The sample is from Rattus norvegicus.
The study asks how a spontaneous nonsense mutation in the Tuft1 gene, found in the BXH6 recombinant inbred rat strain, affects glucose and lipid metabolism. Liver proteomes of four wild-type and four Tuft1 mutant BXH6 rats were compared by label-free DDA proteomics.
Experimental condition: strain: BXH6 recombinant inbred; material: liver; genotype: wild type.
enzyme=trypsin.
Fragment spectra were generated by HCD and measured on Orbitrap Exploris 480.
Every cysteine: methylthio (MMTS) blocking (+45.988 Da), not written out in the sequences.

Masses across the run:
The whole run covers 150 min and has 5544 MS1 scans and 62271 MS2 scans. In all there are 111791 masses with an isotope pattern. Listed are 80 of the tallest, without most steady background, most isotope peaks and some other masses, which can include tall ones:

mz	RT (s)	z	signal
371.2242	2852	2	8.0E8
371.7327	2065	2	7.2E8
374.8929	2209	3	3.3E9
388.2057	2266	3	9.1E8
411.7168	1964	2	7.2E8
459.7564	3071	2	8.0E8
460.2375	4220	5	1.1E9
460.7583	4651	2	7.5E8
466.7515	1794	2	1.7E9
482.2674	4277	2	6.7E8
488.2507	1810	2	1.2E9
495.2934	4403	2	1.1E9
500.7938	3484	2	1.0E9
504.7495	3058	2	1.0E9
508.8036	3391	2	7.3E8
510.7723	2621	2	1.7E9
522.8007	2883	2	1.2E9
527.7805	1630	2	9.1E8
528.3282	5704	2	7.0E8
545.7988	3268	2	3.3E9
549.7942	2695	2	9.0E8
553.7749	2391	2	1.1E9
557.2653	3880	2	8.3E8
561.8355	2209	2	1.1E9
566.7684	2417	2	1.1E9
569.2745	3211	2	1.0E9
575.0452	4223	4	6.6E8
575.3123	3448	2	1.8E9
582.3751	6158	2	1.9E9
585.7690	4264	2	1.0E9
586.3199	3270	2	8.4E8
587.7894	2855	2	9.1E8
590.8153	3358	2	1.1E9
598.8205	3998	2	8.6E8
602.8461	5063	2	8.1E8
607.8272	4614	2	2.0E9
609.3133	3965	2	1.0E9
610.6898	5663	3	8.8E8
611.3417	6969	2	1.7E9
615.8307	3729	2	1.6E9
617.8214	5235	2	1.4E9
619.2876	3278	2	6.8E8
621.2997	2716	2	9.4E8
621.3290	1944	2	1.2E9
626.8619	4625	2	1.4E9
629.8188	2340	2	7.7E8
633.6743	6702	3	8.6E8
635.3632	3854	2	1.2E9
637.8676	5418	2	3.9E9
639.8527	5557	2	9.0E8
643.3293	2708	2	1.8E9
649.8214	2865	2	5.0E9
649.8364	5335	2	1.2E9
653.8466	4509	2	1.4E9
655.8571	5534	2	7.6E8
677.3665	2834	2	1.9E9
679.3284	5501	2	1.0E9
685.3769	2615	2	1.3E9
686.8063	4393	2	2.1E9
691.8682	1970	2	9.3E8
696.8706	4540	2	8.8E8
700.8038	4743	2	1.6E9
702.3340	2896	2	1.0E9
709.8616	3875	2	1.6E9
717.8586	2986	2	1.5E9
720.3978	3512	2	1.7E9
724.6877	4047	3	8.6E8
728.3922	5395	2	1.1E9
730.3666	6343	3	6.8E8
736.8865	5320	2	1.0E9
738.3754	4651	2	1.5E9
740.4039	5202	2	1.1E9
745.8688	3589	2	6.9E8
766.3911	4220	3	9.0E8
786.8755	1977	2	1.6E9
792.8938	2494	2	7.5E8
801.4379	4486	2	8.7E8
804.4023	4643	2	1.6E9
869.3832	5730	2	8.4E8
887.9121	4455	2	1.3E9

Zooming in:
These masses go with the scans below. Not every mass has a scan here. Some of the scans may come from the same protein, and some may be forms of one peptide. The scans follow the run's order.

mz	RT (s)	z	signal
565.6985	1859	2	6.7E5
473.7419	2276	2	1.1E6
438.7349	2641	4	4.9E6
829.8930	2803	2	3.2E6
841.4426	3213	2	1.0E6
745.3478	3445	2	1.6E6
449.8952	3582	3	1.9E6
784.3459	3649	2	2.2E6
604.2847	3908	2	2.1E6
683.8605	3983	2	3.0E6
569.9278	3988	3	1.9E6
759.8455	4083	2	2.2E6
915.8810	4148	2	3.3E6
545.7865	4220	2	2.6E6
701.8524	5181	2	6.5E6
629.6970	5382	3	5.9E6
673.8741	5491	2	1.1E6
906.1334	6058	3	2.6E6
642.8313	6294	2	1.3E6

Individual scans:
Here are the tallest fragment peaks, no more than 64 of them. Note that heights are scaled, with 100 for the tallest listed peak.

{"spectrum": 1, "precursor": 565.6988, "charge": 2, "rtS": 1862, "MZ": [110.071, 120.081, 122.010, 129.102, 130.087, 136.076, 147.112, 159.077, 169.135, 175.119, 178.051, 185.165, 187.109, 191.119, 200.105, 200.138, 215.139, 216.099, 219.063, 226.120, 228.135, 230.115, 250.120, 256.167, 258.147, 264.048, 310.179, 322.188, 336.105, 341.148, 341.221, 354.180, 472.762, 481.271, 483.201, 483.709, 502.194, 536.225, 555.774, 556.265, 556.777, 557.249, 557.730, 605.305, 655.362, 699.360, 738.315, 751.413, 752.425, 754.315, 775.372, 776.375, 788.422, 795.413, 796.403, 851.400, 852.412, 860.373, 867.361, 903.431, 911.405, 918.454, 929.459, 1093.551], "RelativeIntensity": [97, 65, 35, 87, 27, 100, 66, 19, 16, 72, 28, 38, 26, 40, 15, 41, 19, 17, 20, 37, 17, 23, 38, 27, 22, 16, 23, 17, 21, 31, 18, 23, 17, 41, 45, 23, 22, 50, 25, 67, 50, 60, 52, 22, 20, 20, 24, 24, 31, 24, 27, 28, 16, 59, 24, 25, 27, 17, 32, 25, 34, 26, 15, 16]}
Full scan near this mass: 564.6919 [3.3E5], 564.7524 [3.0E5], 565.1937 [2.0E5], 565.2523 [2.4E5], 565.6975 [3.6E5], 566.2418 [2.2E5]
Ions assigned: y1 (175.119), y6 (738.315), y7 (867.361), b2 (264.048)
Putative IDs: {"NCECQTQGR": "highly likely"}
Source protein: Integrin beta (Itgb2, A0A9K3Y824)

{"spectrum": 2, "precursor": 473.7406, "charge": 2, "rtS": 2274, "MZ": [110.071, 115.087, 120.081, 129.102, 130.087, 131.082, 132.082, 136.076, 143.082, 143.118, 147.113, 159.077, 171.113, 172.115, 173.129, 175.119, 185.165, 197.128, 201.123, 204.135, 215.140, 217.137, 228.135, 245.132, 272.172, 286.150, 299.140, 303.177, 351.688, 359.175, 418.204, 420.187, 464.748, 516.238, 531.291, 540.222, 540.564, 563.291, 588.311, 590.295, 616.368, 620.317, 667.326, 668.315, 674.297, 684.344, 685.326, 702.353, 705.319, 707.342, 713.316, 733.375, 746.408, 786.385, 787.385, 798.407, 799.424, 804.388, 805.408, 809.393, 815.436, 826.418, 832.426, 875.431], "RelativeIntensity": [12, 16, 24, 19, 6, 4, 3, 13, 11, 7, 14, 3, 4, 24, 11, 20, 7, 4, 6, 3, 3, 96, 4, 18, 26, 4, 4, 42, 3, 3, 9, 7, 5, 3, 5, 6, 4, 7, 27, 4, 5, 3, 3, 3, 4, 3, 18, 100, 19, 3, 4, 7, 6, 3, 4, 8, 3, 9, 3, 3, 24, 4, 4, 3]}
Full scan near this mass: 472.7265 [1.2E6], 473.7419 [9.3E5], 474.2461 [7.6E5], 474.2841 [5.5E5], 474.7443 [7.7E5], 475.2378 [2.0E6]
Ions assigned: y1 (175.119), y2 (303.177), y3 (418.204), y4 (531.291), y5 (588.311), y6 (702.353), y7 (815.436), b2 (245.132), b3 (359.175), y2-NH3 (286.150), y6-H2O (684.344), y6-NH3 (685.326), y7-NH3 (798.407), a2 (217.137), internal GL-CO (143.118), internal GL (171.113), internal LN (228.135)
Putative IDs: {"MLNGLDQR": "highly likely"}
Source protein: Retinol dehydrogenase 16 (Rdh16, P50170)

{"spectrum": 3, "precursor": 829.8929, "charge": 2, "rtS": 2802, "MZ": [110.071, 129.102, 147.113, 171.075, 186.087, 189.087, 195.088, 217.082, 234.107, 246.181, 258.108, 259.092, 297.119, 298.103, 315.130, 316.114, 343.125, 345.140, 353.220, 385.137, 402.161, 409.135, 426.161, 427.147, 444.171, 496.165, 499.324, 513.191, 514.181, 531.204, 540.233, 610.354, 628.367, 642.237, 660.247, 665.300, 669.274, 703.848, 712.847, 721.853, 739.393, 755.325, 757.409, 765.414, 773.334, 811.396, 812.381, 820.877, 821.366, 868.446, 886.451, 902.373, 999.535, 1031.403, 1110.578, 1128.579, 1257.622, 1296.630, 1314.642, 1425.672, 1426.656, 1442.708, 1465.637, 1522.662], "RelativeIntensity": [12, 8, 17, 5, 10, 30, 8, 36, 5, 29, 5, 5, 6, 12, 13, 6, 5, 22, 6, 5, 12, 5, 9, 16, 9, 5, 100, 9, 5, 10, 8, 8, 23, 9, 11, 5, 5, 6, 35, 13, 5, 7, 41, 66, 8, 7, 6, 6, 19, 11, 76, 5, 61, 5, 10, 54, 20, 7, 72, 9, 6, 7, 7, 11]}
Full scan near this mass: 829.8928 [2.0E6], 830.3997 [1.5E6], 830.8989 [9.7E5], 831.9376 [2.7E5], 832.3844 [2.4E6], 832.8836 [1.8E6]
Ions assigned: y1 (147.113), y2 (246.181), y5 (499.324), y6 (628.367), y7 (757.409), y8 (886.451), y9 (999.535), y10 (1128.579), y11 (1257.622), y12 (1314.642), y13 (1442.708), y13^2 (721.853), b2 (217.082), b3 (345.140), b4 (402.161), b5 (531.204), b6 (660.247), b7 (773.334), b8 (902.373), y1-H2O (129.102), y6-H2O (610.354), y7-H2O (739.393), y8-H2O (868.446), y10-H2O (1110.578), y12-H2O (1296.630), y13-NH3 (1425.672), y13-H2O^2 (712.847), b4-NH3 (385.137), b5-H2O (513.191), b5-NH3 (514.181), b6-H2O (642.237), b7-H2O (755.325), a2 (189.087), internal QG (186.087), internal EQ (258.108), internal EE (259.092), internal EQG-H2O (297.119), internal GEE-H2O (298.103), internal EQG (315.130), internal GEE (316.114), internal PGVV (353.220), internal EQGE (444.171)
Putative IDs: {"SEQGEELEEEPGVVK": "almost certain"}
Source protein: Mitochondrial transcription rescue factor 1 (Mtres1, A0A8I6A8Y4)

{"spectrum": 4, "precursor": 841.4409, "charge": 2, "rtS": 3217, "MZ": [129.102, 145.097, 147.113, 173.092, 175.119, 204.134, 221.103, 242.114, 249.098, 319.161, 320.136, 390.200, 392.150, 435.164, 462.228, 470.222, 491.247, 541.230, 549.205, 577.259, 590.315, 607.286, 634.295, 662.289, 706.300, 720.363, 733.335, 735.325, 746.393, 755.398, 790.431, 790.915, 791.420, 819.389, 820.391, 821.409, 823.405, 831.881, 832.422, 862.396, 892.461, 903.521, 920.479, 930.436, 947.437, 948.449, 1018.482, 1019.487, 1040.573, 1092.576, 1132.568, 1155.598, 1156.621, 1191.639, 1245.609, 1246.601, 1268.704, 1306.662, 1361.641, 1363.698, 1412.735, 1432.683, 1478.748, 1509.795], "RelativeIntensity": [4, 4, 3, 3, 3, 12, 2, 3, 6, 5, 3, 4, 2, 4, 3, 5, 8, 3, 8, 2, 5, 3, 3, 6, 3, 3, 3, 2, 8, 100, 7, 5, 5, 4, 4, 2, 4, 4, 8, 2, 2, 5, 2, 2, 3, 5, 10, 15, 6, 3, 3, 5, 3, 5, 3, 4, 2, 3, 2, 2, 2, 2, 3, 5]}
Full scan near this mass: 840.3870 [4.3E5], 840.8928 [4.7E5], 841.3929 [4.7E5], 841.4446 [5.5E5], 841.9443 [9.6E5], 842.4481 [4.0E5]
Ions assigned: y1 (147.113), y2 (204.134), y3 (319.161), y4 (390.200), y5 (491.247), y6 (590.315), y8 (790.431), y9 (903.521), y10 (1040.573), y11 (1155.598), y12 (1268.704), y14 (1412.735), y15 (1509.795), y15^2 (755.398), y16^2 (790.915), b2 (173.092), b9 (892.461), b11 (1092.576), b12 (1191.639), b15 (1478.748), y1-H2O (129.102), y15-H2O^2 (746.393), a2 (145.097), internal PGS (242.114), internal PGSLD (470.222), internal PGSLDH (607.286), y16^2 M+1 (791.420)
Putative IDs: {"TAPGSLDHITVVTADGK": "almost certain"}
Source protein: Ribosome-recycling factor, mitochondrial (Mrrf, Q5RKI9)

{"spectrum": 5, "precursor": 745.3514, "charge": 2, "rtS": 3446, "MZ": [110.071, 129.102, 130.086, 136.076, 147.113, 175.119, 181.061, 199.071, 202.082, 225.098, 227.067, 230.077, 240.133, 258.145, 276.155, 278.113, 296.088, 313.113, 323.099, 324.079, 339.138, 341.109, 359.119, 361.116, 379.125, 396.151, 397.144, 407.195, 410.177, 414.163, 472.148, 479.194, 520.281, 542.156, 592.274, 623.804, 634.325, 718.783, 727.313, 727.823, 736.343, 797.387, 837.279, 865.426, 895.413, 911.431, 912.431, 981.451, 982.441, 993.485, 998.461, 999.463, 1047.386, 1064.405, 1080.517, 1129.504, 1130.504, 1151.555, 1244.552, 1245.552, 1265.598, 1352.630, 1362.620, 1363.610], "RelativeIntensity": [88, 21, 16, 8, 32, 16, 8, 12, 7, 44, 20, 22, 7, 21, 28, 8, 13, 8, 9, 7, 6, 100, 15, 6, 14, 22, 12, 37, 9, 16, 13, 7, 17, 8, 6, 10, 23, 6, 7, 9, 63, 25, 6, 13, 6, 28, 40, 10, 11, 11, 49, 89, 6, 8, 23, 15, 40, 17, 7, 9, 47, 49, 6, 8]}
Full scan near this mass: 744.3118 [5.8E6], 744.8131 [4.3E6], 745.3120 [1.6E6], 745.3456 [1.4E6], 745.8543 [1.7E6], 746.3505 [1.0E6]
Ions assigned: y1 (175.119), y7 (865.426), y8 (993.485), y9 (1080.517), y10 (1151.555), y11 (1265.598), y12 (1352.630), b2 (225.098), b3 (339.138), b4 (410.177), precursor-H2O^2 (736.343), H immonium (110.071)
Putative IDs: {"HSNASQSLCEIVR": "almost certain"}
Source protein: Protein phosphatase 6, regulatory subunit 3 (Ppp6r3, A0ABK0LZ23)

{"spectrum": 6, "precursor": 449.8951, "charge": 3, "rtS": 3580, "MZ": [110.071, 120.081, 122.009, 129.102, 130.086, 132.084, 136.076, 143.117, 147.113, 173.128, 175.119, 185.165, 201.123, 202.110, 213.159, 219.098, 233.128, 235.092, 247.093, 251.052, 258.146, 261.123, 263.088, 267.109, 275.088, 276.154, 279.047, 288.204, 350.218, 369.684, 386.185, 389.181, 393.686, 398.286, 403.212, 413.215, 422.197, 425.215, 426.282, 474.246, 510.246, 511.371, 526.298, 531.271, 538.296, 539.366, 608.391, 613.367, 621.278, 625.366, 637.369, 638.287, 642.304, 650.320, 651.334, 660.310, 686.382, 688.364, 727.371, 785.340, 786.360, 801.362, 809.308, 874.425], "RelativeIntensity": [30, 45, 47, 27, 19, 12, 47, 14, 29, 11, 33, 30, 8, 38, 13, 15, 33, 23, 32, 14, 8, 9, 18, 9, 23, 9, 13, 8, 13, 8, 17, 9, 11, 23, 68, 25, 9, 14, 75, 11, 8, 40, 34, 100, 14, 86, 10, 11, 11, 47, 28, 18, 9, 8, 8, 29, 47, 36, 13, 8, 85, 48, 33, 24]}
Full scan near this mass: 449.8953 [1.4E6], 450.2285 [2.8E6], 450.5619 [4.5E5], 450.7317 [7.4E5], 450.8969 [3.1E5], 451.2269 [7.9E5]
Ions assigned: y1 (175.119), y3 (403.212), y3^2 (202.110), y4 (474.246), y5 (531.271), y6 (660.310), y7 (809.308), b4 (426.282), b5 (539.366), b6 (688.364), b8 (874.425), y3-NH3 (386.185), y6-H2O (642.304), b2-NH3^2 (120.081), a4 (398.286), a5 (511.371)
Putative IDs: {"RVGLICEGAPMR": "almost certain"}
Source protein: Aminomethyltransferase (Amt, Q5XI85)

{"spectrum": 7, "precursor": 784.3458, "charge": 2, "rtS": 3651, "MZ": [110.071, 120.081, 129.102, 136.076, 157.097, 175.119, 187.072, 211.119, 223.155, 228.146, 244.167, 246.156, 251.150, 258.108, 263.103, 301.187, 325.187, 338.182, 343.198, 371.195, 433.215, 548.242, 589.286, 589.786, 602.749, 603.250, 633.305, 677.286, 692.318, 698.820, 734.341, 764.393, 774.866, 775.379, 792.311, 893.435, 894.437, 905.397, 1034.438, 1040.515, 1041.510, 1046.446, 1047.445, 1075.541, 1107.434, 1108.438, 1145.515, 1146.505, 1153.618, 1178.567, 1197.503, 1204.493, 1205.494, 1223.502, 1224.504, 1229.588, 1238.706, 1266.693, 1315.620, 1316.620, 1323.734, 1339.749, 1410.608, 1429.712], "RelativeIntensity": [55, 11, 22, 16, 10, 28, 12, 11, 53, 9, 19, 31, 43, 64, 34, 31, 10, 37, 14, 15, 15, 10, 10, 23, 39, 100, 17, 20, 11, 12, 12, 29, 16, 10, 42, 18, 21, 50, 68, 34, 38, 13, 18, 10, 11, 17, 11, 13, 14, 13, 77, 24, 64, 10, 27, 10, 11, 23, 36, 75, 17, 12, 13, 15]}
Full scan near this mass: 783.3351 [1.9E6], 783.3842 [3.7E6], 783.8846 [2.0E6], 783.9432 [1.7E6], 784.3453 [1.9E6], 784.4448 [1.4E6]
Ions assigned: y1 (175.119), y4 (433.215), y5 (548.242), y6 (677.286), y7 (792.311), y8 (905.397), y9 (1034.438), y10 (1197.503), b2 (187.072), b3 (258.108), b4 (371.195), a4 (343.198), Y immonium (136.076)
Putative IDs: {"ADALYELDEDGNSR": "almost certain"}
Source protein: GPI ethanolamine phosphate transferase 1 (Pign, A6JST6)

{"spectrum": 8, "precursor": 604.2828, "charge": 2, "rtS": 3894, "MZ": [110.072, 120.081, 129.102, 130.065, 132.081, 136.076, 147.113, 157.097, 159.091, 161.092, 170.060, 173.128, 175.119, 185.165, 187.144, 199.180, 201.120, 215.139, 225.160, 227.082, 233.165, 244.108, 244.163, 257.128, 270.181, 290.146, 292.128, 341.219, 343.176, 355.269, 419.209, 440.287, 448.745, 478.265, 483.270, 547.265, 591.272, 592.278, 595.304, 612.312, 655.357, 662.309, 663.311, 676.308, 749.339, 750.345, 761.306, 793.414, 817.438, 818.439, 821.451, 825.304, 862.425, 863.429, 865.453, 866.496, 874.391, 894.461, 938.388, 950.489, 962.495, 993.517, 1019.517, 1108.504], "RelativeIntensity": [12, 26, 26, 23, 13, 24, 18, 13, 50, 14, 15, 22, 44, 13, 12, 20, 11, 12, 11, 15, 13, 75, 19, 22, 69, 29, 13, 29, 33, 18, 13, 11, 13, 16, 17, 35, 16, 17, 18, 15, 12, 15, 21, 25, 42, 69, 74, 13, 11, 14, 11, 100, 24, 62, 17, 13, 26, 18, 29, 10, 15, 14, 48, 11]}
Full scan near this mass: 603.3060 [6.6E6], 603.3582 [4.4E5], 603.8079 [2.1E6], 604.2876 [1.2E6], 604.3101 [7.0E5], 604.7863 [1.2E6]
Ions assigned: y1 (175.119), y3 (419.209), y5 (547.265), y6 (676.308), y7 (825.304), y8 (938.388), y10 (1108.504), b2 (157.097), b3 (270.181), y5-CH4SO (483.270), y6-CH4SO (612.312), y7-CH4SO (761.306), y8-CH4SO (874.391), a2 (129.102)
Putative IDs: {"VGLICEGAPM[Oxidation]R": "highly likely"}
Source protein: Aminomethyltransferase (Amt, Q5XI85)
Probably mixed in: WGVISASVDDR [z=2] - b2 (244.108), y2 (290.146), b3 (343.176), y5 (591.272), y6 (662.309), y7 (749.339), y8 (862.425)

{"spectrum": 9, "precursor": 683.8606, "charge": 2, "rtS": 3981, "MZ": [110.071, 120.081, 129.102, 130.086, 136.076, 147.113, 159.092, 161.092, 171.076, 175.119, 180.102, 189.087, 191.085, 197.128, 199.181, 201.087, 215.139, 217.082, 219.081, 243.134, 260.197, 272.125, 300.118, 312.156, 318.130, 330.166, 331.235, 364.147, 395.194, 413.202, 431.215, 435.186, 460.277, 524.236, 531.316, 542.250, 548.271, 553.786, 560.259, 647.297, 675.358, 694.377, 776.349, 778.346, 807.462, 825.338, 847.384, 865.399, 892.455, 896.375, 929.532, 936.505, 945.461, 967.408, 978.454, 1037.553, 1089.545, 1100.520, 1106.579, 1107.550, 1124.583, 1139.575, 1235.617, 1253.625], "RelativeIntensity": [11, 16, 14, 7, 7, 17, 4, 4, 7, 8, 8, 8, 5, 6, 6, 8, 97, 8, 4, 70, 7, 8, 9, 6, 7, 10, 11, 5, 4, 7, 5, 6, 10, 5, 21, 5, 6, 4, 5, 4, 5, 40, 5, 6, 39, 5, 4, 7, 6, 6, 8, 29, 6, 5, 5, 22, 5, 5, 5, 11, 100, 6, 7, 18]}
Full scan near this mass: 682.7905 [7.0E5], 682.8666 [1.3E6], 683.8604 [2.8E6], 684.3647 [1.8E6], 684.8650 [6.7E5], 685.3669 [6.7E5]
Ions assigned: y1 (147.113), y2 (260.197), y3 (331.235), y4 (460.277), y5 (531.316), y6 (694.377), y7 (807.462), y8 (936.505), y9 (1037.553), y10 (1124.583), y11 (1253.625), b2 (243.134), b3 (330.166), b4 (431.215), b5 (560.259), y1-H2O (129.102), y1-NH3 (130.086), y10-H2O (1106.579), y10-NH3 (1107.550), y10-H2O^2 (553.786), y11-H2O (1235.617), b3-H2O (312.156), b4-H2O (413.202), b5-H2O (542.250), a2 (215.139), internal ST-CO (161.092), internal ST-H2O (171.076), internal ST (189.087), internal AE (201.087), internal ES (217.082), internal AEA (272.125), internal EST-H2O (300.118), internal EST (318.130), internal YAEA (435.186), Y immonium (136.076)
Putative IDs: {"LESTELYAEAIK": "almost certain"}
Source protein: Large ribosomal subunit protein mL40 (Mrpl40, P83565)

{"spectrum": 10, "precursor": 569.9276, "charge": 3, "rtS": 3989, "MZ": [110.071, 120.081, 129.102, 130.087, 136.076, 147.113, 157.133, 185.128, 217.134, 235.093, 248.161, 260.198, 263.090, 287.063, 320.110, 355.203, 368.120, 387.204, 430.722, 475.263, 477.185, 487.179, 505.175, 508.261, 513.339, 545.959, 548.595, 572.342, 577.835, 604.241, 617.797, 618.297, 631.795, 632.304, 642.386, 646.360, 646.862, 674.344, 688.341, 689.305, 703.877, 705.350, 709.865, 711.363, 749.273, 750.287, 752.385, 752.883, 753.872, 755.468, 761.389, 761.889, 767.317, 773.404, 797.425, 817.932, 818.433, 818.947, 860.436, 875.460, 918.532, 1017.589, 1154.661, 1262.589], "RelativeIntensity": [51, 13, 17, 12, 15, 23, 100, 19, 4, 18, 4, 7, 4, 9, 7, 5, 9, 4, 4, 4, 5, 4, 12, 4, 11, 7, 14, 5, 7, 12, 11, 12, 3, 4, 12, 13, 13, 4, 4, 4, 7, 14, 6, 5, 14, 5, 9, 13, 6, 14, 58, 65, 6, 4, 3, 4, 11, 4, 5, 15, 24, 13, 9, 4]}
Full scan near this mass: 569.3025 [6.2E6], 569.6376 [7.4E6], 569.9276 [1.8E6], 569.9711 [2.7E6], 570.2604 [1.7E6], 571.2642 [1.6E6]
Ions assigned: y1 (147.113), y2 (248.161), y6 (773.404), y6^2 (387.204), y7 (860.436), y7^2 (430.722), y12^2 (711.363), b2 (287.063), b4 (487.179), b6 (749.273), y1-H2O (129.102), y1-NH3 (130.087), y5-CH4SO (572.342), y6-CH4SO^2 (355.203), precursor-CH4SO^3 (548.595), H immonium (110.071), F immonium (120.081)
Putative IDs: {"HCSLFDVSHM[Oxidation]LQTK": "almost certain"}
Source protein: Aminomethyltransferase (Amt, Q5XI85)

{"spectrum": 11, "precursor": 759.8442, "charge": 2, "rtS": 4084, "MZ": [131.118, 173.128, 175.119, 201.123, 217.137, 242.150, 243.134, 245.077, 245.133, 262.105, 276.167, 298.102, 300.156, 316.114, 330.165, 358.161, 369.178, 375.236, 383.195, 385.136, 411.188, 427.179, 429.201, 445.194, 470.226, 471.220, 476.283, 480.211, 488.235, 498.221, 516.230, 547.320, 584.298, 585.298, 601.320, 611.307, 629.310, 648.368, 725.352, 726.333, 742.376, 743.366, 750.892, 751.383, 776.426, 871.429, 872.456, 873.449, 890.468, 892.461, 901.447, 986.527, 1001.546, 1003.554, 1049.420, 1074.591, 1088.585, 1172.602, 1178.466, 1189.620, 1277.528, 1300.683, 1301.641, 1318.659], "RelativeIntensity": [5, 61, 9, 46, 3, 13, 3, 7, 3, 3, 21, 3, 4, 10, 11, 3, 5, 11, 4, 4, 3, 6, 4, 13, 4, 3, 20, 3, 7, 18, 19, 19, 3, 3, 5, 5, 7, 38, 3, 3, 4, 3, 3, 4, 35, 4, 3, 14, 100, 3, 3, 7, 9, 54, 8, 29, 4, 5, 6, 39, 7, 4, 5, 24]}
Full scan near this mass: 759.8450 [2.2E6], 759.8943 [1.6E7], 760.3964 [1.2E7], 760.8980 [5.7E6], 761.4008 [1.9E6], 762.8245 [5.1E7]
Ions assigned: y4 (585.298), y10 (1049.420), y11 (1178.466), y12 (1277.528), b2 (242.150), b6 (584.298)
Putative IDs: {"LQVEGGGCSGFQYK": "highly likely"}
Source protein: Iron-sulfur cluster assembly 2 homolog, mitochondrial (Isca2, A0A8I5ZSL2)

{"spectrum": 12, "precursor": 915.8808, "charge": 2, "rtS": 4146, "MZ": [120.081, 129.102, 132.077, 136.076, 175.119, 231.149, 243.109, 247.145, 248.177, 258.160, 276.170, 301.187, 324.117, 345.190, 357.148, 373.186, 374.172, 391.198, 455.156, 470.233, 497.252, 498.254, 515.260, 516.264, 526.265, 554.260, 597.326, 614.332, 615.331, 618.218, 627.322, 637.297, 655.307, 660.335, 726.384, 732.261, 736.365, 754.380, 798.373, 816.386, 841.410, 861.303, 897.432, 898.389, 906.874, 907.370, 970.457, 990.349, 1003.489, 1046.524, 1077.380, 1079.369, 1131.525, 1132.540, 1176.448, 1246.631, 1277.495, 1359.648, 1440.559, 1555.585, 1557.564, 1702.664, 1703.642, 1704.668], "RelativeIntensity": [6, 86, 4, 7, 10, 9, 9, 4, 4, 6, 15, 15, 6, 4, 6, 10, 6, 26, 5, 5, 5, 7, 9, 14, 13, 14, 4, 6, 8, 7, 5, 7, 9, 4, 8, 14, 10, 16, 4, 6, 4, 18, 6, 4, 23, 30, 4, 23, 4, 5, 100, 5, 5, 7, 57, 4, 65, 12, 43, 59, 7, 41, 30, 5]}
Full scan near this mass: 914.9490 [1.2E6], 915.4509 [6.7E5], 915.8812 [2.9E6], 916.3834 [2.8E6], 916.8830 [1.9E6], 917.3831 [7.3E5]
Ions assigned: y1 (175.119), y2 (324.117), y3 (455.156), y4 (618.218), y5 (732.261), y6 (861.303), y7 (990.349), y8 (1077.380), y9 (1176.448), y10 (1277.495), y11 (1440.559), y12 (1555.585), y13 (1702.664), b2 (276.170), b3 (391.198), b4 (554.260), b5 (655.307), b6 (754.380), b7 (841.410), b8 (970.457), b2-H2O (258.160), b3-H2O (373.186), b3-NH3 (374.172), b5-H2O (637.297), b6-H2O (736.365), a2 (248.177), a4 (526.265), a6 (726.384), precursor-H2O^2 (906.874), precursor-NH3^2 (907.370), F immonium (120.081), Y immonium (136.076)
Putative IDs: {"KFDYTVSEENYMCR": "almost certain"}
Source protein: Glucosamine 6-phosphate N-acetyltransferase (Gnpnat1, A6KDZ8)

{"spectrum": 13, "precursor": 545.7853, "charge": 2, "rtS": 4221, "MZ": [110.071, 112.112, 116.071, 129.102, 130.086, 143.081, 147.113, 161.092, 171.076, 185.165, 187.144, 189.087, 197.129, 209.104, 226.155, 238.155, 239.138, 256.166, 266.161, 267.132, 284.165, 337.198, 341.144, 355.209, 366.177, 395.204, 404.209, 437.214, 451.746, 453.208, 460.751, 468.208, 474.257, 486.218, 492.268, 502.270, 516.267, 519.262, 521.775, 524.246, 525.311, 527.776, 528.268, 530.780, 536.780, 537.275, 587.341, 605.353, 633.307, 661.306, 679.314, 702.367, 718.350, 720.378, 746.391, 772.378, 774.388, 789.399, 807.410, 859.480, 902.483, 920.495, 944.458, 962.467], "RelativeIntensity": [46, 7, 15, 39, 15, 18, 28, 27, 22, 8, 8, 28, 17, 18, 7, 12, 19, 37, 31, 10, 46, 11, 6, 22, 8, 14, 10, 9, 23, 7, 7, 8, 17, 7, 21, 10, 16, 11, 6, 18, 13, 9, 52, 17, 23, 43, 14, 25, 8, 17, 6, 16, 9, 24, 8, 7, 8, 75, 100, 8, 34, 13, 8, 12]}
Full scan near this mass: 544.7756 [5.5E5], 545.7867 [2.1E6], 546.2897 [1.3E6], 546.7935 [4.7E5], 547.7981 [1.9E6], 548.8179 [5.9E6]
Ions assigned: y1 (147.113), y6 (718.350), y7 (789.399), y7^2 (395.204), y8 (902.483), y8^2 (451.746), b2 (189.087), b5 (474.257), b9 (944.458), y1-H2O (129.102), y1-NH3 (130.086), y4-NH3 (453.208), y7-NH3 (772.378), b2-H2O (171.076), b3-H2O (284.165), a2 (161.092), precursor-H2O^2 (536.780), precursor-NH3^2 (537.275), H immonium (110.071)
Putative IDs: {"TSLATFHEGK": "about even"}
Source protein: WD repeat and FYVE domain-containing protein 1 (Wdfy1, A0A0G2K3L8), if the peptide is right

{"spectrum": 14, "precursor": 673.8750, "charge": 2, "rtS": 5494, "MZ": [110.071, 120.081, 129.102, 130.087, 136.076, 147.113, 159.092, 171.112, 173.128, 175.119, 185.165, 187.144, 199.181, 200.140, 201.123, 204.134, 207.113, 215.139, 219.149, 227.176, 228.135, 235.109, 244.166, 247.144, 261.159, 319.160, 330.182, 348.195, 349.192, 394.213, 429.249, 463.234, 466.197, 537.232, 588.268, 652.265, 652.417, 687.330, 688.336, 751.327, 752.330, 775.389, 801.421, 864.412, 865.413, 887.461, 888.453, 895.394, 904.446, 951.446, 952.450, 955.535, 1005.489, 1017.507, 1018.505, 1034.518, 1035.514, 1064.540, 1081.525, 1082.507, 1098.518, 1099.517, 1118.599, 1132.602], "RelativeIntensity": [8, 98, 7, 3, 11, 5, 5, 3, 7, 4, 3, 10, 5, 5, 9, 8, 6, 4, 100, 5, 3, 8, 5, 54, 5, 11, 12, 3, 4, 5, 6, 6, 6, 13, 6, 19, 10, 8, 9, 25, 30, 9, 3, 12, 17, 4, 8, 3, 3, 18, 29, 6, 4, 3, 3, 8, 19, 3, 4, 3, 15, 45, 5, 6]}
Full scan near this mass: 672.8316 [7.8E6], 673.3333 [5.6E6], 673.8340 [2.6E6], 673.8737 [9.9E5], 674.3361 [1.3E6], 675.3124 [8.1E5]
Ions assigned: none made
Putative IDs: unidentified

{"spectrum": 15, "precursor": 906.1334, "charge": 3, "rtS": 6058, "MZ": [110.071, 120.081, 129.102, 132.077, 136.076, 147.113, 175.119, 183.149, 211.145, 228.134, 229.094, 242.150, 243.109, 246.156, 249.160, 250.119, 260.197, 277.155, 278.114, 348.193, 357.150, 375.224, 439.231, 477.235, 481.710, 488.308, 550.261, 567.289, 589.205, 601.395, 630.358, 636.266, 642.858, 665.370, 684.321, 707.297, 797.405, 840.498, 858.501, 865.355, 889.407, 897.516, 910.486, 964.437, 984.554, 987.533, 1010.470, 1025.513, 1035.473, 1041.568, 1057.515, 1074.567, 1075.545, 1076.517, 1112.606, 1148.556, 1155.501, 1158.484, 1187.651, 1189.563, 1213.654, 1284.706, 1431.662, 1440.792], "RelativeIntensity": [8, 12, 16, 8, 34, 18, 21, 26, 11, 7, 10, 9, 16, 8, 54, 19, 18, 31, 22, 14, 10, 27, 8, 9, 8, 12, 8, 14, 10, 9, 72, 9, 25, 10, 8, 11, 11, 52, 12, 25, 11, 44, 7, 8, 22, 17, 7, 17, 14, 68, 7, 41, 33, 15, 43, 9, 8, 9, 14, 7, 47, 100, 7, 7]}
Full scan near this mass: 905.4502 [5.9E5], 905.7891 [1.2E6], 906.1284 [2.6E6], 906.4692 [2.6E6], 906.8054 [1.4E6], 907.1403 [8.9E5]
Ions assigned: y1 (175.119), y2 (246.156), y6 (630.358), y8 (840.498), y9 (897.516), y10 (984.554), y11 (1041.568), y12 (1112.606), y13 (1213.654), y15 (1440.792), b2 (278.114), b5 (636.266), b6 (707.297), b9 (964.437), b10 (1035.473), b11 (1148.556), b8-H2O (889.407), a2 (250.119), internal PI-CO (183.149), internal PI (211.145), internal NL (228.134), internal LQ (242.150), internal QN (243.109), Y immonium (136.076)
Putative IDs: {"NYTQEASLGALQNLTAGSGPIPTSVAR": "almost certain"}
Source protein: Plakophilin-2 (Pkp2, F1M7L9)

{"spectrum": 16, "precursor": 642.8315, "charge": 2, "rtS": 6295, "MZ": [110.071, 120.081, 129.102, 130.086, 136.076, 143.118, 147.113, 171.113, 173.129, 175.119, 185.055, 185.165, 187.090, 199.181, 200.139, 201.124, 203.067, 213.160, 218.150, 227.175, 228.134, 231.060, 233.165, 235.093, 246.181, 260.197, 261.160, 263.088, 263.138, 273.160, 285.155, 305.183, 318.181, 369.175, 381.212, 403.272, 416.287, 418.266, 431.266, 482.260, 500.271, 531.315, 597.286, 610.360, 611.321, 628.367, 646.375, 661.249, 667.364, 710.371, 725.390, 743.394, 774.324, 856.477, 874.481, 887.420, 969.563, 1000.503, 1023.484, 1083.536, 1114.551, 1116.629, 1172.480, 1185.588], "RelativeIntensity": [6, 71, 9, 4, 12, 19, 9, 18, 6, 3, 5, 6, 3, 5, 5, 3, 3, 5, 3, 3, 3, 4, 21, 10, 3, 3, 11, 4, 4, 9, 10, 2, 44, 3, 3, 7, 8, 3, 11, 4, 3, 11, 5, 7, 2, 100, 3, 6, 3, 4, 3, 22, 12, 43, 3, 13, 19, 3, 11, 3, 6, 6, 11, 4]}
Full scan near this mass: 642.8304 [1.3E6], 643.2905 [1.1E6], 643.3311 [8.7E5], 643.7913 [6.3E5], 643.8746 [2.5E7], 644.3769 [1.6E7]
Ions assigned: y1 (147.113), y2 (218.150), y3 (381.212), y5 (661.249), y7 (887.420), y8 (1000.503), y9 (1114.551), y10 (1185.588), b2 (171.113), b3 (285.155), y1-H2O (129.102), y1-NH3 (130.086), y2-H2O (200.139), y2-NH3 (201.124), a2 (143.118), Y immonium (136.076)
Putative IDs: {"VANLLLCMYAK": "almost certain"}
Source protein: Late endosomal/lysosomal adaptor, MAPK and MTOR activator 2 (Lamtor2, A0A1B0GWT7)
Probably mixed in: ICCDLEVLASK [z=2] - b2 (263.088), y3 (305.183), y4 (418.266), y6 (646.375), y9 (1023.484), y10 (1172.480)

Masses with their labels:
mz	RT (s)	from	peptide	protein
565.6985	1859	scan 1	NCECQTQGR	Itgb2
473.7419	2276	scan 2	MLNGLDQR	Rdh16
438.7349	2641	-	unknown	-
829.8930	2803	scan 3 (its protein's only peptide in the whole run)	SEQGEELEEEPGVVK	Mtres1 (rests on one peptide)
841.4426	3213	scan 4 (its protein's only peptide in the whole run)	TAPGSLDHITVVTADGK	Mrrf (rests on one peptide)
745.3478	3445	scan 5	HSNASQSLCEIVR	Ppp6r3
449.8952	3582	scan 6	RVGLICEGAPMR	Amt
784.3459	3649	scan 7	ADALYELDEDGNSR	Pign
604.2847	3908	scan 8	VGLICEGAPM[Oxidation]R	Amt
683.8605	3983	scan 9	LESTELYAEAIK	Mrpl40
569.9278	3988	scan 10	HCSLFDVSHM[Oxidation]LQTK	Amt
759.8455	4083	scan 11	LQVEGGGCSGFQYK	Isca2
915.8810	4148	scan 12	KFDYTVSEENYMCR	Gnpnat1
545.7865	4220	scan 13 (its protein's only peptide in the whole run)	TSLATFHEGK (only a guess)	Wdfy1, if the peptide is right (rests on one peptide)
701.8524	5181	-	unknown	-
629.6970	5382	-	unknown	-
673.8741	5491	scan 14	unknown	-
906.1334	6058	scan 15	NYTQEASLGALQNLTAGSGPIPTSVAR	Pkp2
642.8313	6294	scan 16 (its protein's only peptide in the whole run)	VANLLLCMYAK	Lamtor2 (rests on one peptide)

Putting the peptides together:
- Scans 6, 8 and 10: 3 peptides of Aminomethyltransferase (Amt, Q5XI85). These scans cover residues 75-88 and 320-331 of its 403 residues.